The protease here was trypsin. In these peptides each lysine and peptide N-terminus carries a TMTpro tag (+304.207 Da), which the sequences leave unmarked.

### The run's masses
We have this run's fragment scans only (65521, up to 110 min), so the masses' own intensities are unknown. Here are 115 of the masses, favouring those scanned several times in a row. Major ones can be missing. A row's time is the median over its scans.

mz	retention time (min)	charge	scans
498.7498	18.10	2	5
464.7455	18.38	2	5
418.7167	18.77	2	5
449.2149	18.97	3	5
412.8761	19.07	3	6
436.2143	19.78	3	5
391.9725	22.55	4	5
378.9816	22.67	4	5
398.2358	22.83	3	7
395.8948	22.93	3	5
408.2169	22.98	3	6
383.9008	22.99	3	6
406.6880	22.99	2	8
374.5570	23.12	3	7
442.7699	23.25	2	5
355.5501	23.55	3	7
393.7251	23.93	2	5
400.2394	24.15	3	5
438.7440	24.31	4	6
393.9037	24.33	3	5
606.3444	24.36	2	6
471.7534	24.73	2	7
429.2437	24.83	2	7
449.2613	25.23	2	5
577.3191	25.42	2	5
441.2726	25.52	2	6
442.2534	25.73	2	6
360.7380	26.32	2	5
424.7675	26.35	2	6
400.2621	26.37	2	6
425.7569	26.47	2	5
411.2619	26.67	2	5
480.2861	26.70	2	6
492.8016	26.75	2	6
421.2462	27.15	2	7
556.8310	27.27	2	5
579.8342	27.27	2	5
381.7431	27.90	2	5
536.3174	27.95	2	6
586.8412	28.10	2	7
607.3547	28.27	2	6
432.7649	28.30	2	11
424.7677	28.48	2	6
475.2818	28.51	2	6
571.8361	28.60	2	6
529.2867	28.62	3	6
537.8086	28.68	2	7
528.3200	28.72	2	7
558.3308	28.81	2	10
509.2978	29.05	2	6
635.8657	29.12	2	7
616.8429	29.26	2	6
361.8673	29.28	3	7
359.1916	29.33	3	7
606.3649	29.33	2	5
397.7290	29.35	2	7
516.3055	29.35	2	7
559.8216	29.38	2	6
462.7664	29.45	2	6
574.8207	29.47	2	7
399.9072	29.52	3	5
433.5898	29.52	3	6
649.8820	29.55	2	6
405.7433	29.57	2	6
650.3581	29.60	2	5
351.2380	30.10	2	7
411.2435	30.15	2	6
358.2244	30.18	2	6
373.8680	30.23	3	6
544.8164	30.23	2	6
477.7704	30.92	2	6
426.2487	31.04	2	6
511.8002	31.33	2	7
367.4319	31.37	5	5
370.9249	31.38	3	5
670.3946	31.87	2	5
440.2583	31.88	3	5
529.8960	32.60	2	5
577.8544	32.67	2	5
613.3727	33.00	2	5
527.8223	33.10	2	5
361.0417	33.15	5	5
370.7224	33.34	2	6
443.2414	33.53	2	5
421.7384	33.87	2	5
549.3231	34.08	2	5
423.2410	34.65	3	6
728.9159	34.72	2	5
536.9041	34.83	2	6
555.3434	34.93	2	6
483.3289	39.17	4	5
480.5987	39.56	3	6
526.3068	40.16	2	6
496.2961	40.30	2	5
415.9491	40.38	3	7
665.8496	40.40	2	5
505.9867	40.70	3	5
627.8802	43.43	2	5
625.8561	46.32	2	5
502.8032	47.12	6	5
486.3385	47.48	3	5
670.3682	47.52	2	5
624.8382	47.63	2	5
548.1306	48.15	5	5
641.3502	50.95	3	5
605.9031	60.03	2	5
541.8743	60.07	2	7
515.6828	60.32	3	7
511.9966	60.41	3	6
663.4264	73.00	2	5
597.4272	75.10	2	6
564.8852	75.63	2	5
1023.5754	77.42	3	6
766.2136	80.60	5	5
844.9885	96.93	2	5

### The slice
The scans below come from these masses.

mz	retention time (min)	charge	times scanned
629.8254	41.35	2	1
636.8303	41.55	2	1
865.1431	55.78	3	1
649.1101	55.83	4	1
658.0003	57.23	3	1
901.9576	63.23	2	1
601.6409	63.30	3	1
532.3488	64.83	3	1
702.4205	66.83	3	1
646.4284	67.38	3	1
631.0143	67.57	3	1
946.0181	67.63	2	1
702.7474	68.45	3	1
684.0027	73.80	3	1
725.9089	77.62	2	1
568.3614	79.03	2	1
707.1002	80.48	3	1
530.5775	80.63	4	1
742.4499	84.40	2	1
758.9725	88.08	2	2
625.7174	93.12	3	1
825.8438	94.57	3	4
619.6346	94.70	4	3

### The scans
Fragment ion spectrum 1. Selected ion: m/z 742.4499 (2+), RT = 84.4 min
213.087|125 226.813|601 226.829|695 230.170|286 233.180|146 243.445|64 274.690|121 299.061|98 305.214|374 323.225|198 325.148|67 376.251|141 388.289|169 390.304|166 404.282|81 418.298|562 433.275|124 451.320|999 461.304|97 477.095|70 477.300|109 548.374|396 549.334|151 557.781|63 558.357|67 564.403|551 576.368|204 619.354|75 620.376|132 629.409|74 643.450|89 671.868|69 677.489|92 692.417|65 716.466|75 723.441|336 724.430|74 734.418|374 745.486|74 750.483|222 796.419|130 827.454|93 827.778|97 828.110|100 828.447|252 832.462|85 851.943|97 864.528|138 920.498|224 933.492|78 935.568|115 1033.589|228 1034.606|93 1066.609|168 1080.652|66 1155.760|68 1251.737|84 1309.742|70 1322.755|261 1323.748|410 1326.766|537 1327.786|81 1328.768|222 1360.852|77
Explained peaks: y(1) +K at 451.320; y(2) +L at 564.403; y(3) +W at 750.483; y(4) +N at 864.528; y(5) +A at 935.568; y(6) +M at 1066.609; b(1) +L at 418.298; b(2) +M at 549.334; b(3) +A at 620.376; b(4) +N at 734.418; b(5) +W at 920.498; b(6) +L at 1033.589; a(1) at 390.304; whole tag at 305.214
Matches:
1. LMANWLK, 99%

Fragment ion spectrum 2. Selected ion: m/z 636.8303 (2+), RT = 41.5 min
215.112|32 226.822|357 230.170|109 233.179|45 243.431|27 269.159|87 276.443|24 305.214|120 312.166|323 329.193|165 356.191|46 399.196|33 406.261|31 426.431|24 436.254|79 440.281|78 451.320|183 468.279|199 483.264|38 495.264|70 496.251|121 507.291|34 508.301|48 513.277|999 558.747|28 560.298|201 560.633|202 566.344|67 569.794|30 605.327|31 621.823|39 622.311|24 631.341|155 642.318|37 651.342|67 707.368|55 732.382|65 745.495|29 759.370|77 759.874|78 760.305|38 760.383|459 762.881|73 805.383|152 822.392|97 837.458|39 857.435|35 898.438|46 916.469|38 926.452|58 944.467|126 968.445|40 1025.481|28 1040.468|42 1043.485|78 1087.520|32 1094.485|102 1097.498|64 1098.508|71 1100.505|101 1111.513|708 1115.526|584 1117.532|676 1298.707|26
Explained peaks: y(3) +PGR at 329.193; y(5) +PS at 513.277; y(6) +E at 642.318; y(7) +Y at 805.383; b(1) +Y at 468.279; b(2) +Y at 631.341; b(3) +E at 760.383; b(4) +P at 857.435; b(5) +S at 944.467; y(2)-NH3 at 215.112; y(3)-NH3 at 312.166; y(4)-NH3 at 399.196; y(5)-H2O at 495.264; y(5)-NH3 at 496.251; b(5)-H2O at 926.452; a(1) at 440.281; a(3) at 732.382; a(5) at 916.469; whole tag at 305.214
Matches:
1. YYEPSPGR, 99%

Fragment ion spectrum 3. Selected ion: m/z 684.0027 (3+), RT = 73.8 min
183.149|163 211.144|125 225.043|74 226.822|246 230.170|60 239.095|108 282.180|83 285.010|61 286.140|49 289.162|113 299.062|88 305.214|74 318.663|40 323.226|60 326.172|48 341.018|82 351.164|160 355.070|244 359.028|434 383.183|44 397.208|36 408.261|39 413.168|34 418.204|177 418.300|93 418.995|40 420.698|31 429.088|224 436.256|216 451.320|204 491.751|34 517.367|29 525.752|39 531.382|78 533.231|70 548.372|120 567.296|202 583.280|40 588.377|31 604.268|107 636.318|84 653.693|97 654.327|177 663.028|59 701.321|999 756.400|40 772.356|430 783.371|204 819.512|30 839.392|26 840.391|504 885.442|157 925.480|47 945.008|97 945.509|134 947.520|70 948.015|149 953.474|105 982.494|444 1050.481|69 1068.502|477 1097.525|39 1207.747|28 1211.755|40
Explained peaks: y(2) +NR at 289.162; y(3) +E at 418.204; y(4) +D at 533.231; y(5) +A at 604.268; y(6) +P at 701.321; y(6) 2+ at 351.164; y(7) +A at 772.356; y(8) +L at 885.442; y(9) +P at 982.494; y(9) 2+ at 491.751; y(10) +D at 1097.525; b(1) +M at 436.256; b(2) +M at 567.296; b(3) +S at 654.327; b(4) +E at 783.371; b(5) +G at 840.391; b(6) +L at 953.474; b(7) +D at 1068.502; b(3)-H2O at 636.318; a(1) at 408.261; a(6) at 925.480; internal-PL-CO at 183.149; internal-PL at 211.144; internal-PLA at 282.180; internal-GLD at 286.140; internal-LDP at 326.172; internal-DPLA at 397.208; internal-PADE at 413.168; whole tag at 305.214
Matches:
1. MMSEGLDPLAPADENR, 99%

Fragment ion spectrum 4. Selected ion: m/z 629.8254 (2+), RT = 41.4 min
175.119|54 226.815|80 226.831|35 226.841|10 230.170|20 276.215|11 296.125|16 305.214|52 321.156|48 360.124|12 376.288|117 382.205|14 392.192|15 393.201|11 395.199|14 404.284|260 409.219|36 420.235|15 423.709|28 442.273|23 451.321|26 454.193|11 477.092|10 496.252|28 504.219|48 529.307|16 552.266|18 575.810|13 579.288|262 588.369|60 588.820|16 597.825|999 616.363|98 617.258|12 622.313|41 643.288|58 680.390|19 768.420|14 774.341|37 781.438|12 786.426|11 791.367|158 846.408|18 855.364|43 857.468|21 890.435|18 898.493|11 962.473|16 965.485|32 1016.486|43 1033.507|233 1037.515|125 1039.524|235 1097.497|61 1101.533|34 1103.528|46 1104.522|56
Explained peaks: y(1) +R at 175.119; y(3) +AY at 409.219; y(4) +S at 496.252; y(5) +M[+15.9949] at 643.288; y(7) +PD at 855.364; b(1) +V at 404.284; b(3) +PD at 616.363; y(2)-NH3 at 321.156; y(3)-NH3 at 392.192; y(5)-CH4SO at 579.288; y(7)-CH4SO at 791.367; b(5)-CH4SO at 786.426; b(6)-CH4SO at 857.468; a(1) at 376.288; a(3) at 588.369; precursor-CH4SO 2+ at 597.825; internal-PDM[+15.9949] at 360.124; whole tag at 305.214
Matches:
1. VPDM[+15.9949]SAYR, 99%

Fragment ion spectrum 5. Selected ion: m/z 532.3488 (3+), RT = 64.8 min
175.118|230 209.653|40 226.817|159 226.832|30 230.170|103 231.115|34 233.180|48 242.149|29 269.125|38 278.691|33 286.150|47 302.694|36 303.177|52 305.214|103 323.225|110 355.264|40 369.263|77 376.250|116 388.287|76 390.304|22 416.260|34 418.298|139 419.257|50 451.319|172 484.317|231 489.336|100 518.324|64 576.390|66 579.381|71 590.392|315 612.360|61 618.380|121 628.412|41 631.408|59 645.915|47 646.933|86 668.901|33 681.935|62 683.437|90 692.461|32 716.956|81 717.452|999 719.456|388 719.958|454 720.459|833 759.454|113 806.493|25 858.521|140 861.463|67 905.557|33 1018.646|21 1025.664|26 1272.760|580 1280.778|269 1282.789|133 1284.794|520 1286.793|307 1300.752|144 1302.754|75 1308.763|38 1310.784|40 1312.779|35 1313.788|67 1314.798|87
Explained peaks: y(1) +R at 175.118; y(2) +Q at 303.177; y(3) +I at 416.260; y(5) +VL at 628.412; y(6) +M at 759.454; y(7) +V at 858.521; b(1) 2+ +K at 369.263; b(3) 2+ +VM at 484.317; b(5) 2+ +VL at 590.392; b(6) 2+ +I at 646.933; y(2)-NH3 at 286.150; whole tag at 305.214
Matches:
1. KVMVLIQR, 99%

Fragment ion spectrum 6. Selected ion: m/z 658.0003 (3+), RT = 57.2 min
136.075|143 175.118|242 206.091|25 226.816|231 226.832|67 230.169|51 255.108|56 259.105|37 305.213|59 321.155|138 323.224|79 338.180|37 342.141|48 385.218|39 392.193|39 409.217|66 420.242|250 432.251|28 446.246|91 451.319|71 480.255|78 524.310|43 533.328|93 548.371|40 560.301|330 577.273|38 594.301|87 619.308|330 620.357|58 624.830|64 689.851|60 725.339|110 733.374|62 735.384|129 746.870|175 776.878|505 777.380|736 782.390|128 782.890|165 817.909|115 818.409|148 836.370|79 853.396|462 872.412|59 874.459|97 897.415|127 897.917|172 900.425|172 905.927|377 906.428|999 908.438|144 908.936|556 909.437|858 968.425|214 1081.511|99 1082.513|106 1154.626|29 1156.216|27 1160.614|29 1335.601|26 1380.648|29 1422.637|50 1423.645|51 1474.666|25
Explained peaks: y(1) +R at 175.118; y(2) +Y at 338.180; y(3) +A at 409.217; y(4) +A at 480.255; y(5) +N at 594.301; y(6) +M at 725.339; y(7) +Q at 853.396; y(8) +D at 968.425; y(9) +I at 1081.511; y(10) 2+ +R at 619.308; y(13) 2+ +ISD at 776.878; b(1) +D at 420.242; b(2) +I at 533.328; b(3) +S at 620.357; b(4) +D at 735.384; b(5) 2+ +R at 446.246; b(7) 2+ +ID at 560.301; b(9) 2+ +QM at 689.851; b(10) 2+ +N at 746.870; b(11) 2+ +A at 782.390; b(12) 2+ +A at 817.909; y(2)-NH3 at 321.155; y(3)-NH3 at 392.193; y(5)-NH3 at 577.273; y(7)-NH3 at 836.370; y(11)-NH3 at 1335.601; y(12)-NH3 at 1422.637; b(5)-NH3 at 874.459; internal-DRI at 385.218; immonium Y at 136.075; whole tag at 305.213; y(13) 2+ isotope at 777.380; b(11) 2+ isotope at 782.890; b(12) 2+ isotope at 818.409; y(9) isotope at 1082.513; y(12)-NH3 isotope at 1423.645
Matches:
1. DISDRIDQMNAAYR, 99%

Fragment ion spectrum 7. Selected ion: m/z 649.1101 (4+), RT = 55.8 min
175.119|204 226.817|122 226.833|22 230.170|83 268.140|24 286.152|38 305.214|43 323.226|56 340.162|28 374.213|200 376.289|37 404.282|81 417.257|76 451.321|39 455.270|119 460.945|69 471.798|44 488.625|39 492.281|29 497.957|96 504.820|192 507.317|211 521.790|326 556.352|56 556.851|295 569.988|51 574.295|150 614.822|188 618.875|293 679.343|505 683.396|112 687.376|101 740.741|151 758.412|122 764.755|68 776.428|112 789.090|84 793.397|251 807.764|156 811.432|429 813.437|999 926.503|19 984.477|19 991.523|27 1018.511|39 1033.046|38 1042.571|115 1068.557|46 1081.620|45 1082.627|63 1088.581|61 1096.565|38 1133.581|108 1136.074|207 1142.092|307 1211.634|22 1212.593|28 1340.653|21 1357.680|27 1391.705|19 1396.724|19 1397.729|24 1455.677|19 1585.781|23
Explained peaks: y(1) +R at 175.119; y(3) +AQ at 374.213; y(5) +AE at 574.295; y(6) +L at 687.376; y(7) +A at 758.412; y(9) +RQ at 1042.571; y(9) 2+ at 521.790; y(11) 2+ +AD at 614.822; y(12) +E at 1357.680; y(12) 2+ at 679.343; y(14) +LD at 1585.781; y(14) 2+ at 793.397; b(1) +V at 404.282; b(4) 2+ +GKD at 504.820; b(6) 2+ +LD at 618.875; b(7) 2+ +E at 683.396; b(9) 2+ +AD at 776.428; b(10) 3+ +R at 569.988; b(15) 3+ at 740.741; y(2)-NH3 at 286.152; y(12)-NH3 at 1340.653; y(13)-NH3 at 1455.677; a(1) at 376.289; whole tag at 305.214
Matches:
1. VGKDLDEADRQALAEAQR, 99%

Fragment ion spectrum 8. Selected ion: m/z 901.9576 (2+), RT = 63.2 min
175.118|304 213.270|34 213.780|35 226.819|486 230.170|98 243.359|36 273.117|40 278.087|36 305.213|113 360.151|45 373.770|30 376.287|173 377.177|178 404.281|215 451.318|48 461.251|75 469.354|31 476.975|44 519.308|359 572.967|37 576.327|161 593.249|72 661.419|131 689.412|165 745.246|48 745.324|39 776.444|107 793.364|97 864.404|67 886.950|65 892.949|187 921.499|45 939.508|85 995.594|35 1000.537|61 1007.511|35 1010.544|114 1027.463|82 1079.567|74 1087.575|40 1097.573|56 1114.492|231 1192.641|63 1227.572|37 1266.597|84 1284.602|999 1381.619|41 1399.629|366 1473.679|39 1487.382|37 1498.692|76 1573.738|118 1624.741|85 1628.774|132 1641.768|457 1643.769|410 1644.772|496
Explained peaks: y(1) +R at 175.118; y(3) +SD at 377.177; y(5) +SE at 593.249; y(7) +SL at 793.364; y(8) +A at 864.404; y(9) +Y at 1027.463; y(10) +S at 1114.492; y(11) +I at 1227.572; y(12) +G at 1284.602; y(13) +D at 1399.629; b(1) +V at 404.281; b(2) +D at 519.308; b(3) +G at 576.327; b(4) +I at 689.412; b(5) +S at 776.444; b(6) +Y at 939.508; b(7) +A at 1010.544; b(8) +S at 1097.573; y(2)-NH3 at 273.117; y(3)-NH3 at 360.151; y(12)-H2O at 1266.597; y(13)-H2O at 1381.619; b(6)-H2O at 921.499; b(8)-H2O at 1079.567; b(9)-H2O at 1192.641; a(1) at 376.287; a(4) at 661.419; precursor-H2O 2+ at 892.949; whole tag at 305.213
Matches:
1. VDGISYASLSESDR, 99%

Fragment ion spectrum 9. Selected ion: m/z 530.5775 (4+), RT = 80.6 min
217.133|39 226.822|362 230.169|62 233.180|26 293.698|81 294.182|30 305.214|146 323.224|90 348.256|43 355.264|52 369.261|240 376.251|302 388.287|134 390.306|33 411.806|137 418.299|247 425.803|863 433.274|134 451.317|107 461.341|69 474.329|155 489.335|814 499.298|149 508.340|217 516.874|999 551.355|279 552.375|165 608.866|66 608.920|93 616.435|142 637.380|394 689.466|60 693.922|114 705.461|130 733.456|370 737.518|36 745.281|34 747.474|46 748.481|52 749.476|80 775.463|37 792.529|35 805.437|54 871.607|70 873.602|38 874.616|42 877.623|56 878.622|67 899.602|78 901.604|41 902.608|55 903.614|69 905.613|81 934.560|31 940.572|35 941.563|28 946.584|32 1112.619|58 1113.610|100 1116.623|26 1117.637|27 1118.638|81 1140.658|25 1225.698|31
Explained peaks: y(4) at 499.298; y(7) 2+ +GLK at 551.355; y(8) 2+ +D at 608.866; y(9) 2+ +G at 637.380; y(10) 2+ +I at 693.922; b(1) +A at 376.251; b(2) +L at 489.335; b(4) +PF at 733.456; a(1) at 348.256; a(2) at 461.341; a(4) at 705.461; whole tag at 305.214
Matches:
1. ALPFIGDGLKPVQR, 99%

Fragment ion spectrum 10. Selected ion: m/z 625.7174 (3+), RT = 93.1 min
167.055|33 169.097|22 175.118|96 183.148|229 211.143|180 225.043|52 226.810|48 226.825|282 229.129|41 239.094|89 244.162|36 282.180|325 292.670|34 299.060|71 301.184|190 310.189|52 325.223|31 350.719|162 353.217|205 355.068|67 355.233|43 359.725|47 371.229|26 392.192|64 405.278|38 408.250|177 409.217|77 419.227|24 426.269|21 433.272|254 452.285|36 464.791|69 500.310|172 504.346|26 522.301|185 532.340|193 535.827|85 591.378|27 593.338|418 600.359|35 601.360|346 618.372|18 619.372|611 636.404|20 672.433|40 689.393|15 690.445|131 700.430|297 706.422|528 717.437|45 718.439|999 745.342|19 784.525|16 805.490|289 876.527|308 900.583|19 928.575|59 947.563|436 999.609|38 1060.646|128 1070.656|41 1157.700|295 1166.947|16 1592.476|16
Explained peaks: y(1) +R at 175.118; y(3) +YA at 409.217; y(4) +I at 522.301; y(5) +A at 593.338; y(6) +L at 706.422; y(7) +V at 805.490; y(8) +A at 876.527; y(9) +A at 947.563; y(10) +L at 1060.646; y(11) +P at 1157.700; b(1) +Q at 433.272; b(2) +V at 532.340; b(3) +S at 619.372; b(4) +V at 718.439; b(6) +PL at 928.575; b(7) +A at 999.609; b(8) +A at 1070.656; y(2)-NH3 at 229.129; y(3)-NH3 at 392.192; y(6)-NH3 at 689.393; b(3)-H2O at 601.360; b(4)-H2O at 700.430; a(1) at 405.278; a(2) at 504.346; a(3) at 591.378; a(4) at 690.445; a(6) at 900.583; internal-PL-CO at 183.148; internal-PL at 211.143; internal-PLA at 282.180; internal-PLAA at 353.217; internal-LAAV at 355.233; internal-AIYA at 419.227; internal-PLAAV at 452.285
Matches:
1. QVSVPLAAVLAIYAR, 99%

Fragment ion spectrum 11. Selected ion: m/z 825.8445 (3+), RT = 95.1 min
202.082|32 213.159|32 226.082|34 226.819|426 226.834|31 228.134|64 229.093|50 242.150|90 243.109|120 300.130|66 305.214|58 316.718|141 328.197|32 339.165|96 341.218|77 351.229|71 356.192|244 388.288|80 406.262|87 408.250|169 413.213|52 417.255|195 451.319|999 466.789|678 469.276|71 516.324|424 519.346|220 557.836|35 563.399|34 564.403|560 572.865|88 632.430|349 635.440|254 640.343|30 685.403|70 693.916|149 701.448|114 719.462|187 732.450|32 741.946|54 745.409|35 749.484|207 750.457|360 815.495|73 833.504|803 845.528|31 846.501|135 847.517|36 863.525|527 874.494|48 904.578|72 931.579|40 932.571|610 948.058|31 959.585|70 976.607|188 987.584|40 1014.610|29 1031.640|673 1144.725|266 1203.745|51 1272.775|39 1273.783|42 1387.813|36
Explained peaks: y(1) +K at 451.319; y(2) +I at 564.403; y(3) +A at 635.440; y(4) +N at 749.484; y(5) +N at 863.525; y(6) +I at 976.607; y(8) +NL at 1203.745; b(1) +T at 406.262; b(2) +I at 519.346; b(3) +L at 632.430; b(4) +S at 719.462; b(5) +N at 833.504; b(6) +V at 932.571; b(7) +V at 1031.640; b(8) +L at 1144.725; b(9) +Q at 1272.775; y(4)-NH3 at 732.450; y(5)-NH3 at 846.501; y(6)-NH3 at 959.585; b(4)-H2O at 701.448; b(5)-H2O at 815.495; b(7)-NH3 at 1014.610; a(6) at 904.578; internal-SN at 202.082; internal-VL at 213.159; internal-NL at 228.134; internal-NN at 229.093; internal-LQ at 242.150; internal-QN at 243.109; internal-NNA at 300.130; internal-VLQ at 341.218; internal-LQN at 356.192; internal-INNA at 413.213; internal-LQNL at 469.276; whole tag at 305.214; b(9) isotope at 1273.783
Matches:
1. TILSNVVLQNLINNAIK, 99%

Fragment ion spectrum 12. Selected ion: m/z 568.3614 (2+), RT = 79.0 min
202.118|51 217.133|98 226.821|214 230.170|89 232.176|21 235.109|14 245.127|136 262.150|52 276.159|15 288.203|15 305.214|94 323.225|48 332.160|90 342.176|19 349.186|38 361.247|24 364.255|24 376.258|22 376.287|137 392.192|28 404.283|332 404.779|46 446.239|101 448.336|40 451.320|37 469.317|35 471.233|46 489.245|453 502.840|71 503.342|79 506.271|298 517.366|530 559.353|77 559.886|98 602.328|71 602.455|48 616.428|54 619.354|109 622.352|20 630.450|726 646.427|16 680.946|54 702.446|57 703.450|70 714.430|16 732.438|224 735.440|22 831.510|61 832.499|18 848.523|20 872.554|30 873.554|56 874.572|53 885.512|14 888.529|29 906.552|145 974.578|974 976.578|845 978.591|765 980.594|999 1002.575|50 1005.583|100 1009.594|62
Explained peaks: y(2) +SR at 262.150; y(4) +PF at 506.271; y(5) +L at 619.354; y(6) +L at 732.438; b(1) +V at 404.283; b(2) +L at 517.366; b(3) +L at 630.450; b(5) +PF at 874.572; y(2)-NH3 at 245.127; y(3)-NH3 at 392.192; y(4)-NH3 at 489.245; y(5)-NH3 at 602.328; y(6)-H2O at 714.430; a(1) at 376.287; a(3) at 602.455; precursor-H2O 2+ at 559.353; internal-PFS at 332.160; whole tag at 305.214
Matches:
1. VLLPFSR, 30%

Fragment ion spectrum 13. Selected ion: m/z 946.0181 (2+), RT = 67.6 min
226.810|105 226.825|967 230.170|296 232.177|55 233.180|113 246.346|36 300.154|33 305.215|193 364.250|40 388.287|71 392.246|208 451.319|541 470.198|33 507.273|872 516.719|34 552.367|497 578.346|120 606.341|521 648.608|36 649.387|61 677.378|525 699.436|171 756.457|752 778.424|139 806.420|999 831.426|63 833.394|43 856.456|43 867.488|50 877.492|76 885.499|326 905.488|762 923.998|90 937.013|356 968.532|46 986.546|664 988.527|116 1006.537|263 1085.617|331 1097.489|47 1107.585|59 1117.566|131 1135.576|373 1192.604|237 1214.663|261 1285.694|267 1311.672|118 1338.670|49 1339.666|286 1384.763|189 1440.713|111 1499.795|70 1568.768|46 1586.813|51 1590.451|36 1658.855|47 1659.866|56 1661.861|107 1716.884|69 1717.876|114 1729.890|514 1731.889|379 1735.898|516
Explained peaks: y(1) +K at 451.319; y(2) +T at 552.367; y(3) +F at 699.436; y(4) +G at 756.457; y(5) +E at 885.499; y(6) +T at 986.546; y(7) +V at 1085.617; y(8) +E at 1214.663; y(9) +A at 1285.694; y(10) +V at 1384.763; y(11) +D at 1499.795; b(1) +S at 392.246; b(2) +D at 507.273; b(3) +V at 606.341; b(4) +A at 677.378; b(5) +E at 806.420; b(6) +V at 905.488; b(7) +T at 1006.537; b(8) +E at 1135.576; b(9) +G at 1192.604; b(10) +F at 1339.666; b(11) +T at 1440.713; y(5)-H2O at 867.488; y(6)-H2O at 968.532; b(7)-H2O at 988.527; b(8)-H2O at 1117.566; a(1) at 364.250; a(3) at 578.346; a(4) at 649.387; a(5) at 778.424; a(6) at 877.492; a(8) at 1107.585; a(10) at 1311.672; precursor-H2O 2+ at 937.013; internal-VAE at 300.154; whole tag at 305.215
Matches:
1. SDVAEVTEGFTK, 99%

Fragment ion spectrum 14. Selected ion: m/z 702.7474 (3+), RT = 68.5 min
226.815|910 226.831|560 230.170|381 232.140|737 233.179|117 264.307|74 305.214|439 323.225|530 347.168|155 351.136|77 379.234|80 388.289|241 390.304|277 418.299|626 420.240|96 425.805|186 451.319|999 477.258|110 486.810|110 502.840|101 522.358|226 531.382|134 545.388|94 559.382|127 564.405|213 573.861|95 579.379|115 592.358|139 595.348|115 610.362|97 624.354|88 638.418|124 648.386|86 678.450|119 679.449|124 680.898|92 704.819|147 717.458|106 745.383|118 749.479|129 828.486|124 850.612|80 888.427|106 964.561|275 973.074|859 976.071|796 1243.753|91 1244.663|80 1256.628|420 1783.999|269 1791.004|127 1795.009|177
Explained peaks: y(2) +GR at 232.140; y(3) +N[+0.9840] at 347.168; y(8) at 888.427; y(12) at 1256.628; b(1) +L at 418.299; b(2) 2+ +K at 425.805; b(4) 2+ +PG at 502.840; b(5) 2+ +I at 559.382; b(7) 2+ +TG at 638.418; a(1) at 390.304; whole tag at 305.214
Matches:
1. LKPGITGWAQVN[+0.9840]GR, 99%

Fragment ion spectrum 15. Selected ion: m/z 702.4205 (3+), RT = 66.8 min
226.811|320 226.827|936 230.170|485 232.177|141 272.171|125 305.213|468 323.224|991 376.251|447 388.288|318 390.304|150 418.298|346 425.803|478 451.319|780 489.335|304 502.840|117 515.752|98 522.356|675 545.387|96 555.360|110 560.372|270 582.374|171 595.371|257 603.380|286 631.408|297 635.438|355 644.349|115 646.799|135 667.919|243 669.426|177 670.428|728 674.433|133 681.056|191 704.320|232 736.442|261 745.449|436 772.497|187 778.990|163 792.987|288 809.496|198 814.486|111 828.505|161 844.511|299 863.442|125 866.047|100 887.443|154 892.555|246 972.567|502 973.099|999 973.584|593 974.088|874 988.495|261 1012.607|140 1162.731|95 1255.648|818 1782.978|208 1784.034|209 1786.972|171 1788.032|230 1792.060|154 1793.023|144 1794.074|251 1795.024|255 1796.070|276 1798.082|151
Against scan 14, this peptide measures about 0.98 Da lighter. Recurring here: scan 14's b(1), b(2) 2+ and b(4) 2+. Moved by the same mass: scan 14's y(8) to 887.443, y(12) to 1255.648.
Explained peaks: y(6) at 644.349; y(8) +GW at 887.443; y(9) +T at 988.495; y(12) +PGI at 1255.648; b(1) +L at 418.298; b(2) 2+ +K at 425.803; b(4) 2+ +PG at 502.840; a(1) at 390.304; whole tag at 305.213
Matches:
1. LKPGITGWAQVNGR, 90%

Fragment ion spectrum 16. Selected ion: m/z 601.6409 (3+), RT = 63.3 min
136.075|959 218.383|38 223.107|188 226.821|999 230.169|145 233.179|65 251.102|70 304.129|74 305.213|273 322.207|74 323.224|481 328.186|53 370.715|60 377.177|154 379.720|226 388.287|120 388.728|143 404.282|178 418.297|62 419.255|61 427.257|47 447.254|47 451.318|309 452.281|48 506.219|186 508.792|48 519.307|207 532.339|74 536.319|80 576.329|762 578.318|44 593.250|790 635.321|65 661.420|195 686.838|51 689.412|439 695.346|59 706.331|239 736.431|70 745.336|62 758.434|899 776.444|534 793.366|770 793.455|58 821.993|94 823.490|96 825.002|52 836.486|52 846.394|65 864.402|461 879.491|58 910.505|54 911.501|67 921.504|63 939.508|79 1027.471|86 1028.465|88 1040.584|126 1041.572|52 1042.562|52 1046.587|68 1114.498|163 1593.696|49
Same neutral mass as scan 8, in a different charge state and at about the same time. Shared peaks include scan 8's b(5), b(6), y(3), y(5), y(7), y(8), y(9) and y(10).
Explained peaks: y(3) +SDR at 377.177; y(4) +E at 506.219; y(5) +S at 593.250; y(6) +L at 706.331; y(7) +S at 793.366; y(8) +A at 864.402; y(9) +Y at 1027.471; y(10) +S at 1114.498; b(1) +V at 404.282; b(2) +D at 519.307; b(3) +G at 576.329; b(4) +I at 689.412; b(5) +S at 776.444; b(6) +Y at 939.508; y(8)-H2O at 846.394; b(5)-H2O at 758.434; b(6)-H2O at 921.504; a(4) at 661.420; internal-SY-CO at 223.107; internal-SY at 251.102; immonium Y at 136.075; whole tag at 305.213; y(9) isotope at 1028.465
Matches:
1. VDGISYASLSESDR, 99%

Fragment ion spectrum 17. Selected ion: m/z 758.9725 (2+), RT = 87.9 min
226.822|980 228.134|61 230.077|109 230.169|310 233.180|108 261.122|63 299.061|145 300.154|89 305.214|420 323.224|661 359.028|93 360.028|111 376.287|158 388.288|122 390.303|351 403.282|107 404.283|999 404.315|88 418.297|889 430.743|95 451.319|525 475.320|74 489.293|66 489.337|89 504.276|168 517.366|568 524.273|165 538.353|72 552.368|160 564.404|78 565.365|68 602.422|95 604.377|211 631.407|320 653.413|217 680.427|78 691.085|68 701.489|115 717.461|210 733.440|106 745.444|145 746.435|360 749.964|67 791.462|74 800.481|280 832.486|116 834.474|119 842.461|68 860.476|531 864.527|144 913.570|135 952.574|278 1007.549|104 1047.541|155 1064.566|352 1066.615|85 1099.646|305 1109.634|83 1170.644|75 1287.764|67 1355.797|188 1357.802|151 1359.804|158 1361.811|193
Explained peaks: y(1) +K at 451.319; y(2) +T at 552.368; y(3) +T at 653.413; y(4) +F at 800.481; y(5) +L at 913.570; y(6) +W at 1099.646; b(1) +I at 418.297; b(2) +W at 604.377; b(3) +L at 717.461; b(4) +F at 864.527; b(6) +TT at 1066.615; a(1) at 390.303; precursor-H2O 2+ at 749.964; whole tag at 305.214
Matches:
1. IWLFTTK, 99%

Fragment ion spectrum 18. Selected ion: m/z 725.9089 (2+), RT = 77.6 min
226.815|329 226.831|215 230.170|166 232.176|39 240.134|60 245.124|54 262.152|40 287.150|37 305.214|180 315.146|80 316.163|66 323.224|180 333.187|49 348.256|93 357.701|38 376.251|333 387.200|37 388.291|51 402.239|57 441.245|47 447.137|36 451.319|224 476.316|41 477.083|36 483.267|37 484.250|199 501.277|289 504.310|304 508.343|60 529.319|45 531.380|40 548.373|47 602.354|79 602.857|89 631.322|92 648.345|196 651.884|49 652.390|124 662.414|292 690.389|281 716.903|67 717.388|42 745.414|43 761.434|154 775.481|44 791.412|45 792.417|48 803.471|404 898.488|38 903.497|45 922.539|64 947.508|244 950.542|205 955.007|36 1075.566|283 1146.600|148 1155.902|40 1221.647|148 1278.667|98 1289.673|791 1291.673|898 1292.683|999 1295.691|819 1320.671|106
Explained peaks: y(2) +SR at 262.152; y(3) +A at 333.187; y(5) +PA at 501.277; y(6) +F at 648.345; y(7) +L at 761.434; y(8) +W at 947.508; y(9) +Q at 1075.566; b(1) +A at 376.251; b(2) +Q at 504.310; b(3) +W at 690.389; b(4) +L at 803.471; b(5) +F at 950.542; y(2)-NH3 at 245.124; y(3)-NH3 at 316.163; y(4)-NH3 at 387.200; y(5)-H2O at 483.267; y(5)-NH3 at 484.250; y(6)-NH3 at 631.322; a(1) at 348.256; a(2) at 476.316; a(4) at 775.481; a(5) at 922.539; precursor-H2O 2+ at 716.903; precursor-NH3 2+ at 717.388; internal-PAA at 240.134; whole tag at 305.214
Matches:
1. AQWLFPAASR, 99%

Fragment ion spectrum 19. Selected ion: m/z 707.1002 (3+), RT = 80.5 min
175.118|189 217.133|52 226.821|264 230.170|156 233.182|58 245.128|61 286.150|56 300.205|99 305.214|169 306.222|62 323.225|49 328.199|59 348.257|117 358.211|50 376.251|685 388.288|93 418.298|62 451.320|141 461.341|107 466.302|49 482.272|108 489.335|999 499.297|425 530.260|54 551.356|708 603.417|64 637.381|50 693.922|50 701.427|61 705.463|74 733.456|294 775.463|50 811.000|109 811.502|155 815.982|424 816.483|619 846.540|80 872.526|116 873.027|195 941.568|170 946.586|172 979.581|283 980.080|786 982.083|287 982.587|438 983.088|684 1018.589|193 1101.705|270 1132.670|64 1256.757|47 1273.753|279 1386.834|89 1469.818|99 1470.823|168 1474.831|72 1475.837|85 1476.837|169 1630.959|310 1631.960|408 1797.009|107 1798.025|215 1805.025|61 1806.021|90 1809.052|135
The same neutral mass as scan 9, in a different charge state and at about the same time. Recurring here: that scan's b(1), b(2), b(4), y(4), y(7) 2+, y(9) 2+ and y(10) 2+.
Explained peaks: y(1) +R at 175.118; y(4) +PVQ at 499.297; y(5) 2+ +K at 466.302; y(7) +GL at 1101.705; y(7) 2+ at 551.356; y(9) +GD at 1273.753; y(9) 2+ at 637.381; y(10) +I at 1386.834; y(10) 2+ at 693.922; y(12) +PF at 1630.959; y(12) 2+ at 815.982; y(13) 2+ +L at 872.526; b(1) +A at 376.251; b(2) +L at 489.335; b(4) +PF at 733.456; b(5) +I at 846.540; b(7) +GD at 1018.589; b(10) 2+ +GLK at 811.000; y(2)-NH3 at 286.150; y(4)-NH3 at 482.272; a(1) at 348.257; a(2) at 461.341; a(4) at 705.463; precursor-NH3 3+ at 701.427; internal-PF-CO at 217.133; internal-PF at 245.128; internal-LPF at 358.211; internal-PFIGD at 530.260; internal-GLK at 603.417; whole tag at 305.214; b(10) 2+ isotope at 811.502; y(12) 2+ isotope at 816.483; y(13) 2+ isotope at 873.027; y(12) isotope at 1631.960
Matches:
1. ALPFIGDGLKPVQR, 99%

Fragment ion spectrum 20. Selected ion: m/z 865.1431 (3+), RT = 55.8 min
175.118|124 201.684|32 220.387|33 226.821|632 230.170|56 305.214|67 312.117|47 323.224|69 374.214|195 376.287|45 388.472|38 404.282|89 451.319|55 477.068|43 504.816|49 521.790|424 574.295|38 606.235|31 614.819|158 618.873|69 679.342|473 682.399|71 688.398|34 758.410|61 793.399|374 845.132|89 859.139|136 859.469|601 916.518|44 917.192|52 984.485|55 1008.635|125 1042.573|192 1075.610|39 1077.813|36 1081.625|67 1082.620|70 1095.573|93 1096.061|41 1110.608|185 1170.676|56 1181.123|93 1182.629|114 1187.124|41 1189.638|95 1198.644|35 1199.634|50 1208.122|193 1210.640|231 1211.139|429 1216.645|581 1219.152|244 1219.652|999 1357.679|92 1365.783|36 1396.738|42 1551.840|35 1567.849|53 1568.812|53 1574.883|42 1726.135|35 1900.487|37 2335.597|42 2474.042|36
Same neutral mass as scan 7, in a different charge state and at about the same time. Recurring here: scan 7's y(5), y(7), y(9), y(9) 2+, y(11) 2+, y(12), y(12) 2+ and y(14) 2+.
Explained peaks: y(1) +R at 175.118; y(3) +AQ at 374.214; y(5) +AE at 574.295; y(7) +AL at 758.410; y(9) +RQ at 1042.573; y(9) 2+ at 521.790; y(11) 2+ +AD at 614.819; y(12) +E at 1357.679; y(12) 2+ at 679.342; y(14) 2+ +LD at 793.399; y(17) 2+ +GKD at 1095.573; b(1) +V at 404.282; b(4) +GKD at 1008.635; b(4) 2+ at 504.816; b(6) 2+ +LD at 618.873; b(7) +E at 1365.783; b(9) +AD at 1551.840; b(15) 2+ at 1110.608; a(1) at 376.287; precursor-H2O 3+ at 859.139; precursor-NH3 3+ at 859.469; whole tag at 305.214
Matches:
1. VGKDLDEADRQALAEAQR, 99%

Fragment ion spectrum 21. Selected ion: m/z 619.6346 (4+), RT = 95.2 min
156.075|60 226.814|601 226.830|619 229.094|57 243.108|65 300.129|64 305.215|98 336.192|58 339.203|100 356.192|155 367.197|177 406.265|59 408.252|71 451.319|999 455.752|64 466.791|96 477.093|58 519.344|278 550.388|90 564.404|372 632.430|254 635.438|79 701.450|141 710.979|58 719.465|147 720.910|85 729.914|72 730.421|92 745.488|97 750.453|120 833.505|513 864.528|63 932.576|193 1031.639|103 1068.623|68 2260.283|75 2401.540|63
Same neutral mass as scan 11, at another charge and at about the same time. The peaks in common include that scan's b(3), b(4), b(5), b(6), b(7), y(1), y(2) and y(3).
Explained peaks: y(1) +K at 451.319; y(2) +I at 564.404; y(3) +A at 635.438; b(1) +T at 406.265; b(2) +I at 519.344; b(3) +L at 632.430; b(4) +S at 719.465; b(5) +N at 833.505; b(6) +V at 932.576; b(7) +V at 1031.639; b(4)-H2O at 701.450; internal-NN at 229.094; internal-QN at 243.108; internal-NNA at 300.129; internal-LQN at 356.192; whole tag at 305.215
Matches:
1. TILSNVVLQNLINNAIK, 99%

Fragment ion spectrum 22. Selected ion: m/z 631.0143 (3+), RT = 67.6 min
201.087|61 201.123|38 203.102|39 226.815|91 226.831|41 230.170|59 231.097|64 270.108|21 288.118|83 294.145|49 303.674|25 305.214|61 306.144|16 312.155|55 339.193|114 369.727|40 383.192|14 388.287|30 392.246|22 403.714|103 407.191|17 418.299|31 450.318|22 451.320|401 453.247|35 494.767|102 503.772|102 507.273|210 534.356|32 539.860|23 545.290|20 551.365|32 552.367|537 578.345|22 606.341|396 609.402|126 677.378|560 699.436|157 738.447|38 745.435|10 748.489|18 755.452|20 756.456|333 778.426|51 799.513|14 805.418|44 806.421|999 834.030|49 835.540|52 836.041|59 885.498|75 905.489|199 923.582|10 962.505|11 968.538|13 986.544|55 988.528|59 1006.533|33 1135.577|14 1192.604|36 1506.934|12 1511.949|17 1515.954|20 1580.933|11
The same neutral mass as scan 13, in a different charge state and at about the same time. Recurring here: scan 13's b(8), b(9), y(1), y(2), y(3), y(4), y(5) and y(6).
Explained peaks: y(1) +K at 451.320; y(2) +T at 552.367; y(3) +F at 699.436; y(4) +G at 756.456; y(5) +E at 885.498; y(6) +T at 986.544; b(1) +S at 392.246; b(2) +D at 507.273; b(3) +V at 606.341; b(4) +A at 677.378; b(5) +E at 806.421; b(6) +V at 905.489; b(7) +T at 1006.533; b(8) +E at 1135.577; b(9) +G at 1192.604; y(2)-H2O at 534.356; y(4)-H2O at 738.447; y(4)-H2O 2+ at 369.727; y(6)-H2O at 968.538; b(7)-H2O at 988.528; a(3) at 578.345; a(5) at 778.426; internal-AE at 201.087; internal-VT at 201.123; internal-TE-CO at 203.102; internal-TE at 231.097; internal-TEG-H2O at 270.108; internal-TEG at 288.118; internal-GFT at 306.144; whole tag at 305.214
Matches:
1. SDVAEVTEGFTK, 99%

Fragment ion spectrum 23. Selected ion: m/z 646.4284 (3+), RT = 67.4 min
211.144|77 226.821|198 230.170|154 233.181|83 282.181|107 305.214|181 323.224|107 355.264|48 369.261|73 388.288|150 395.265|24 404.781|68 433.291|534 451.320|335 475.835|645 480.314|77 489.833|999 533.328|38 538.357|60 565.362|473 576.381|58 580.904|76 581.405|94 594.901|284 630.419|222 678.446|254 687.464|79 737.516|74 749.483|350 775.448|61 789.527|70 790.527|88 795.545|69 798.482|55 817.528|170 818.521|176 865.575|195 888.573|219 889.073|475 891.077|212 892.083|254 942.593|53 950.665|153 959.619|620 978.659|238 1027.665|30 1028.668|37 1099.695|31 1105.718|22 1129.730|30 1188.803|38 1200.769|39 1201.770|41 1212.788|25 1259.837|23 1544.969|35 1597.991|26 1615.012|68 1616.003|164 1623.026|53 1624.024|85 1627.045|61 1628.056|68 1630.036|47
Explained peaks: y(1) +K at 451.320; y(2) +N at 565.362; y(3) +L at 678.446; y(4) +A at 749.483; y(6) +PL at 959.619; y(6) 2+ at 480.314; y(8) +GI at 1129.730; y(9) +A at 1200.769; b(1) +K at 737.516; b(1) 2+ at 369.261; b(2) 2+ +A at 404.781; b(3) +G at 865.575; b(3) 2+ at 433.291; b(4) +I at 978.659; b(4) 2+ at 489.833; b(5) 2+ +P at 538.357; b(6) +L at 1188.803; b(6) 2+ at 594.901; b(7) +A at 1259.837; b(7) 2+ at 630.419; y(6)-NH3 at 942.593; a(4) at 950.665; internal-IP at 211.144; internal-PLA at 282.181; internal-IPLA at 395.265; whole tag at 305.214; y(9) isotope at 1201.770
Matches:
1. KAGIPLALNK, 99%

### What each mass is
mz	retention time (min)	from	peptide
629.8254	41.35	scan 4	VPDM[+15.9949]SAYR
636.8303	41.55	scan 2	YYEPSPGR
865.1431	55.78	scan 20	VGKDLDEADRQALAEAQR
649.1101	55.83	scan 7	VGKDLDEADRQALAEAQR
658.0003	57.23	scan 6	DISDRIDQMNAAYR
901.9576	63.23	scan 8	VDGISYASLSESDR
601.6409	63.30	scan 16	VDGISYASLSESDR
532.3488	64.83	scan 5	KVMVLIQR
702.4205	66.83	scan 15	LKPGITGWAQVNGR
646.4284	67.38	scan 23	KAGIPLALNK
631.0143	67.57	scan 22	SDVAEVTEGFTK
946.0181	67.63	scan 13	SDVAEVTEGFTK
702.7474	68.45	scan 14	LKPGITGWAQVN[+0.9840]GR
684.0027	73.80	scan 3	MMSEGLDPLAPADENR
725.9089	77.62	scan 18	AQWLFPAASR
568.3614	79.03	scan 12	VLLPFSR (only a guess)
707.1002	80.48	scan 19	ALPFIGDGLKPVQR
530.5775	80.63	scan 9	ALPFIGDGLKPVQR
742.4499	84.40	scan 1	LMANWLK
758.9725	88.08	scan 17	IWLFTTK
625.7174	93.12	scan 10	QVSVPLAAVLAIYAR
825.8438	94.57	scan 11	TILSNVVLQNLINNAIK
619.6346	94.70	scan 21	TILSNVVLQNLINNAIK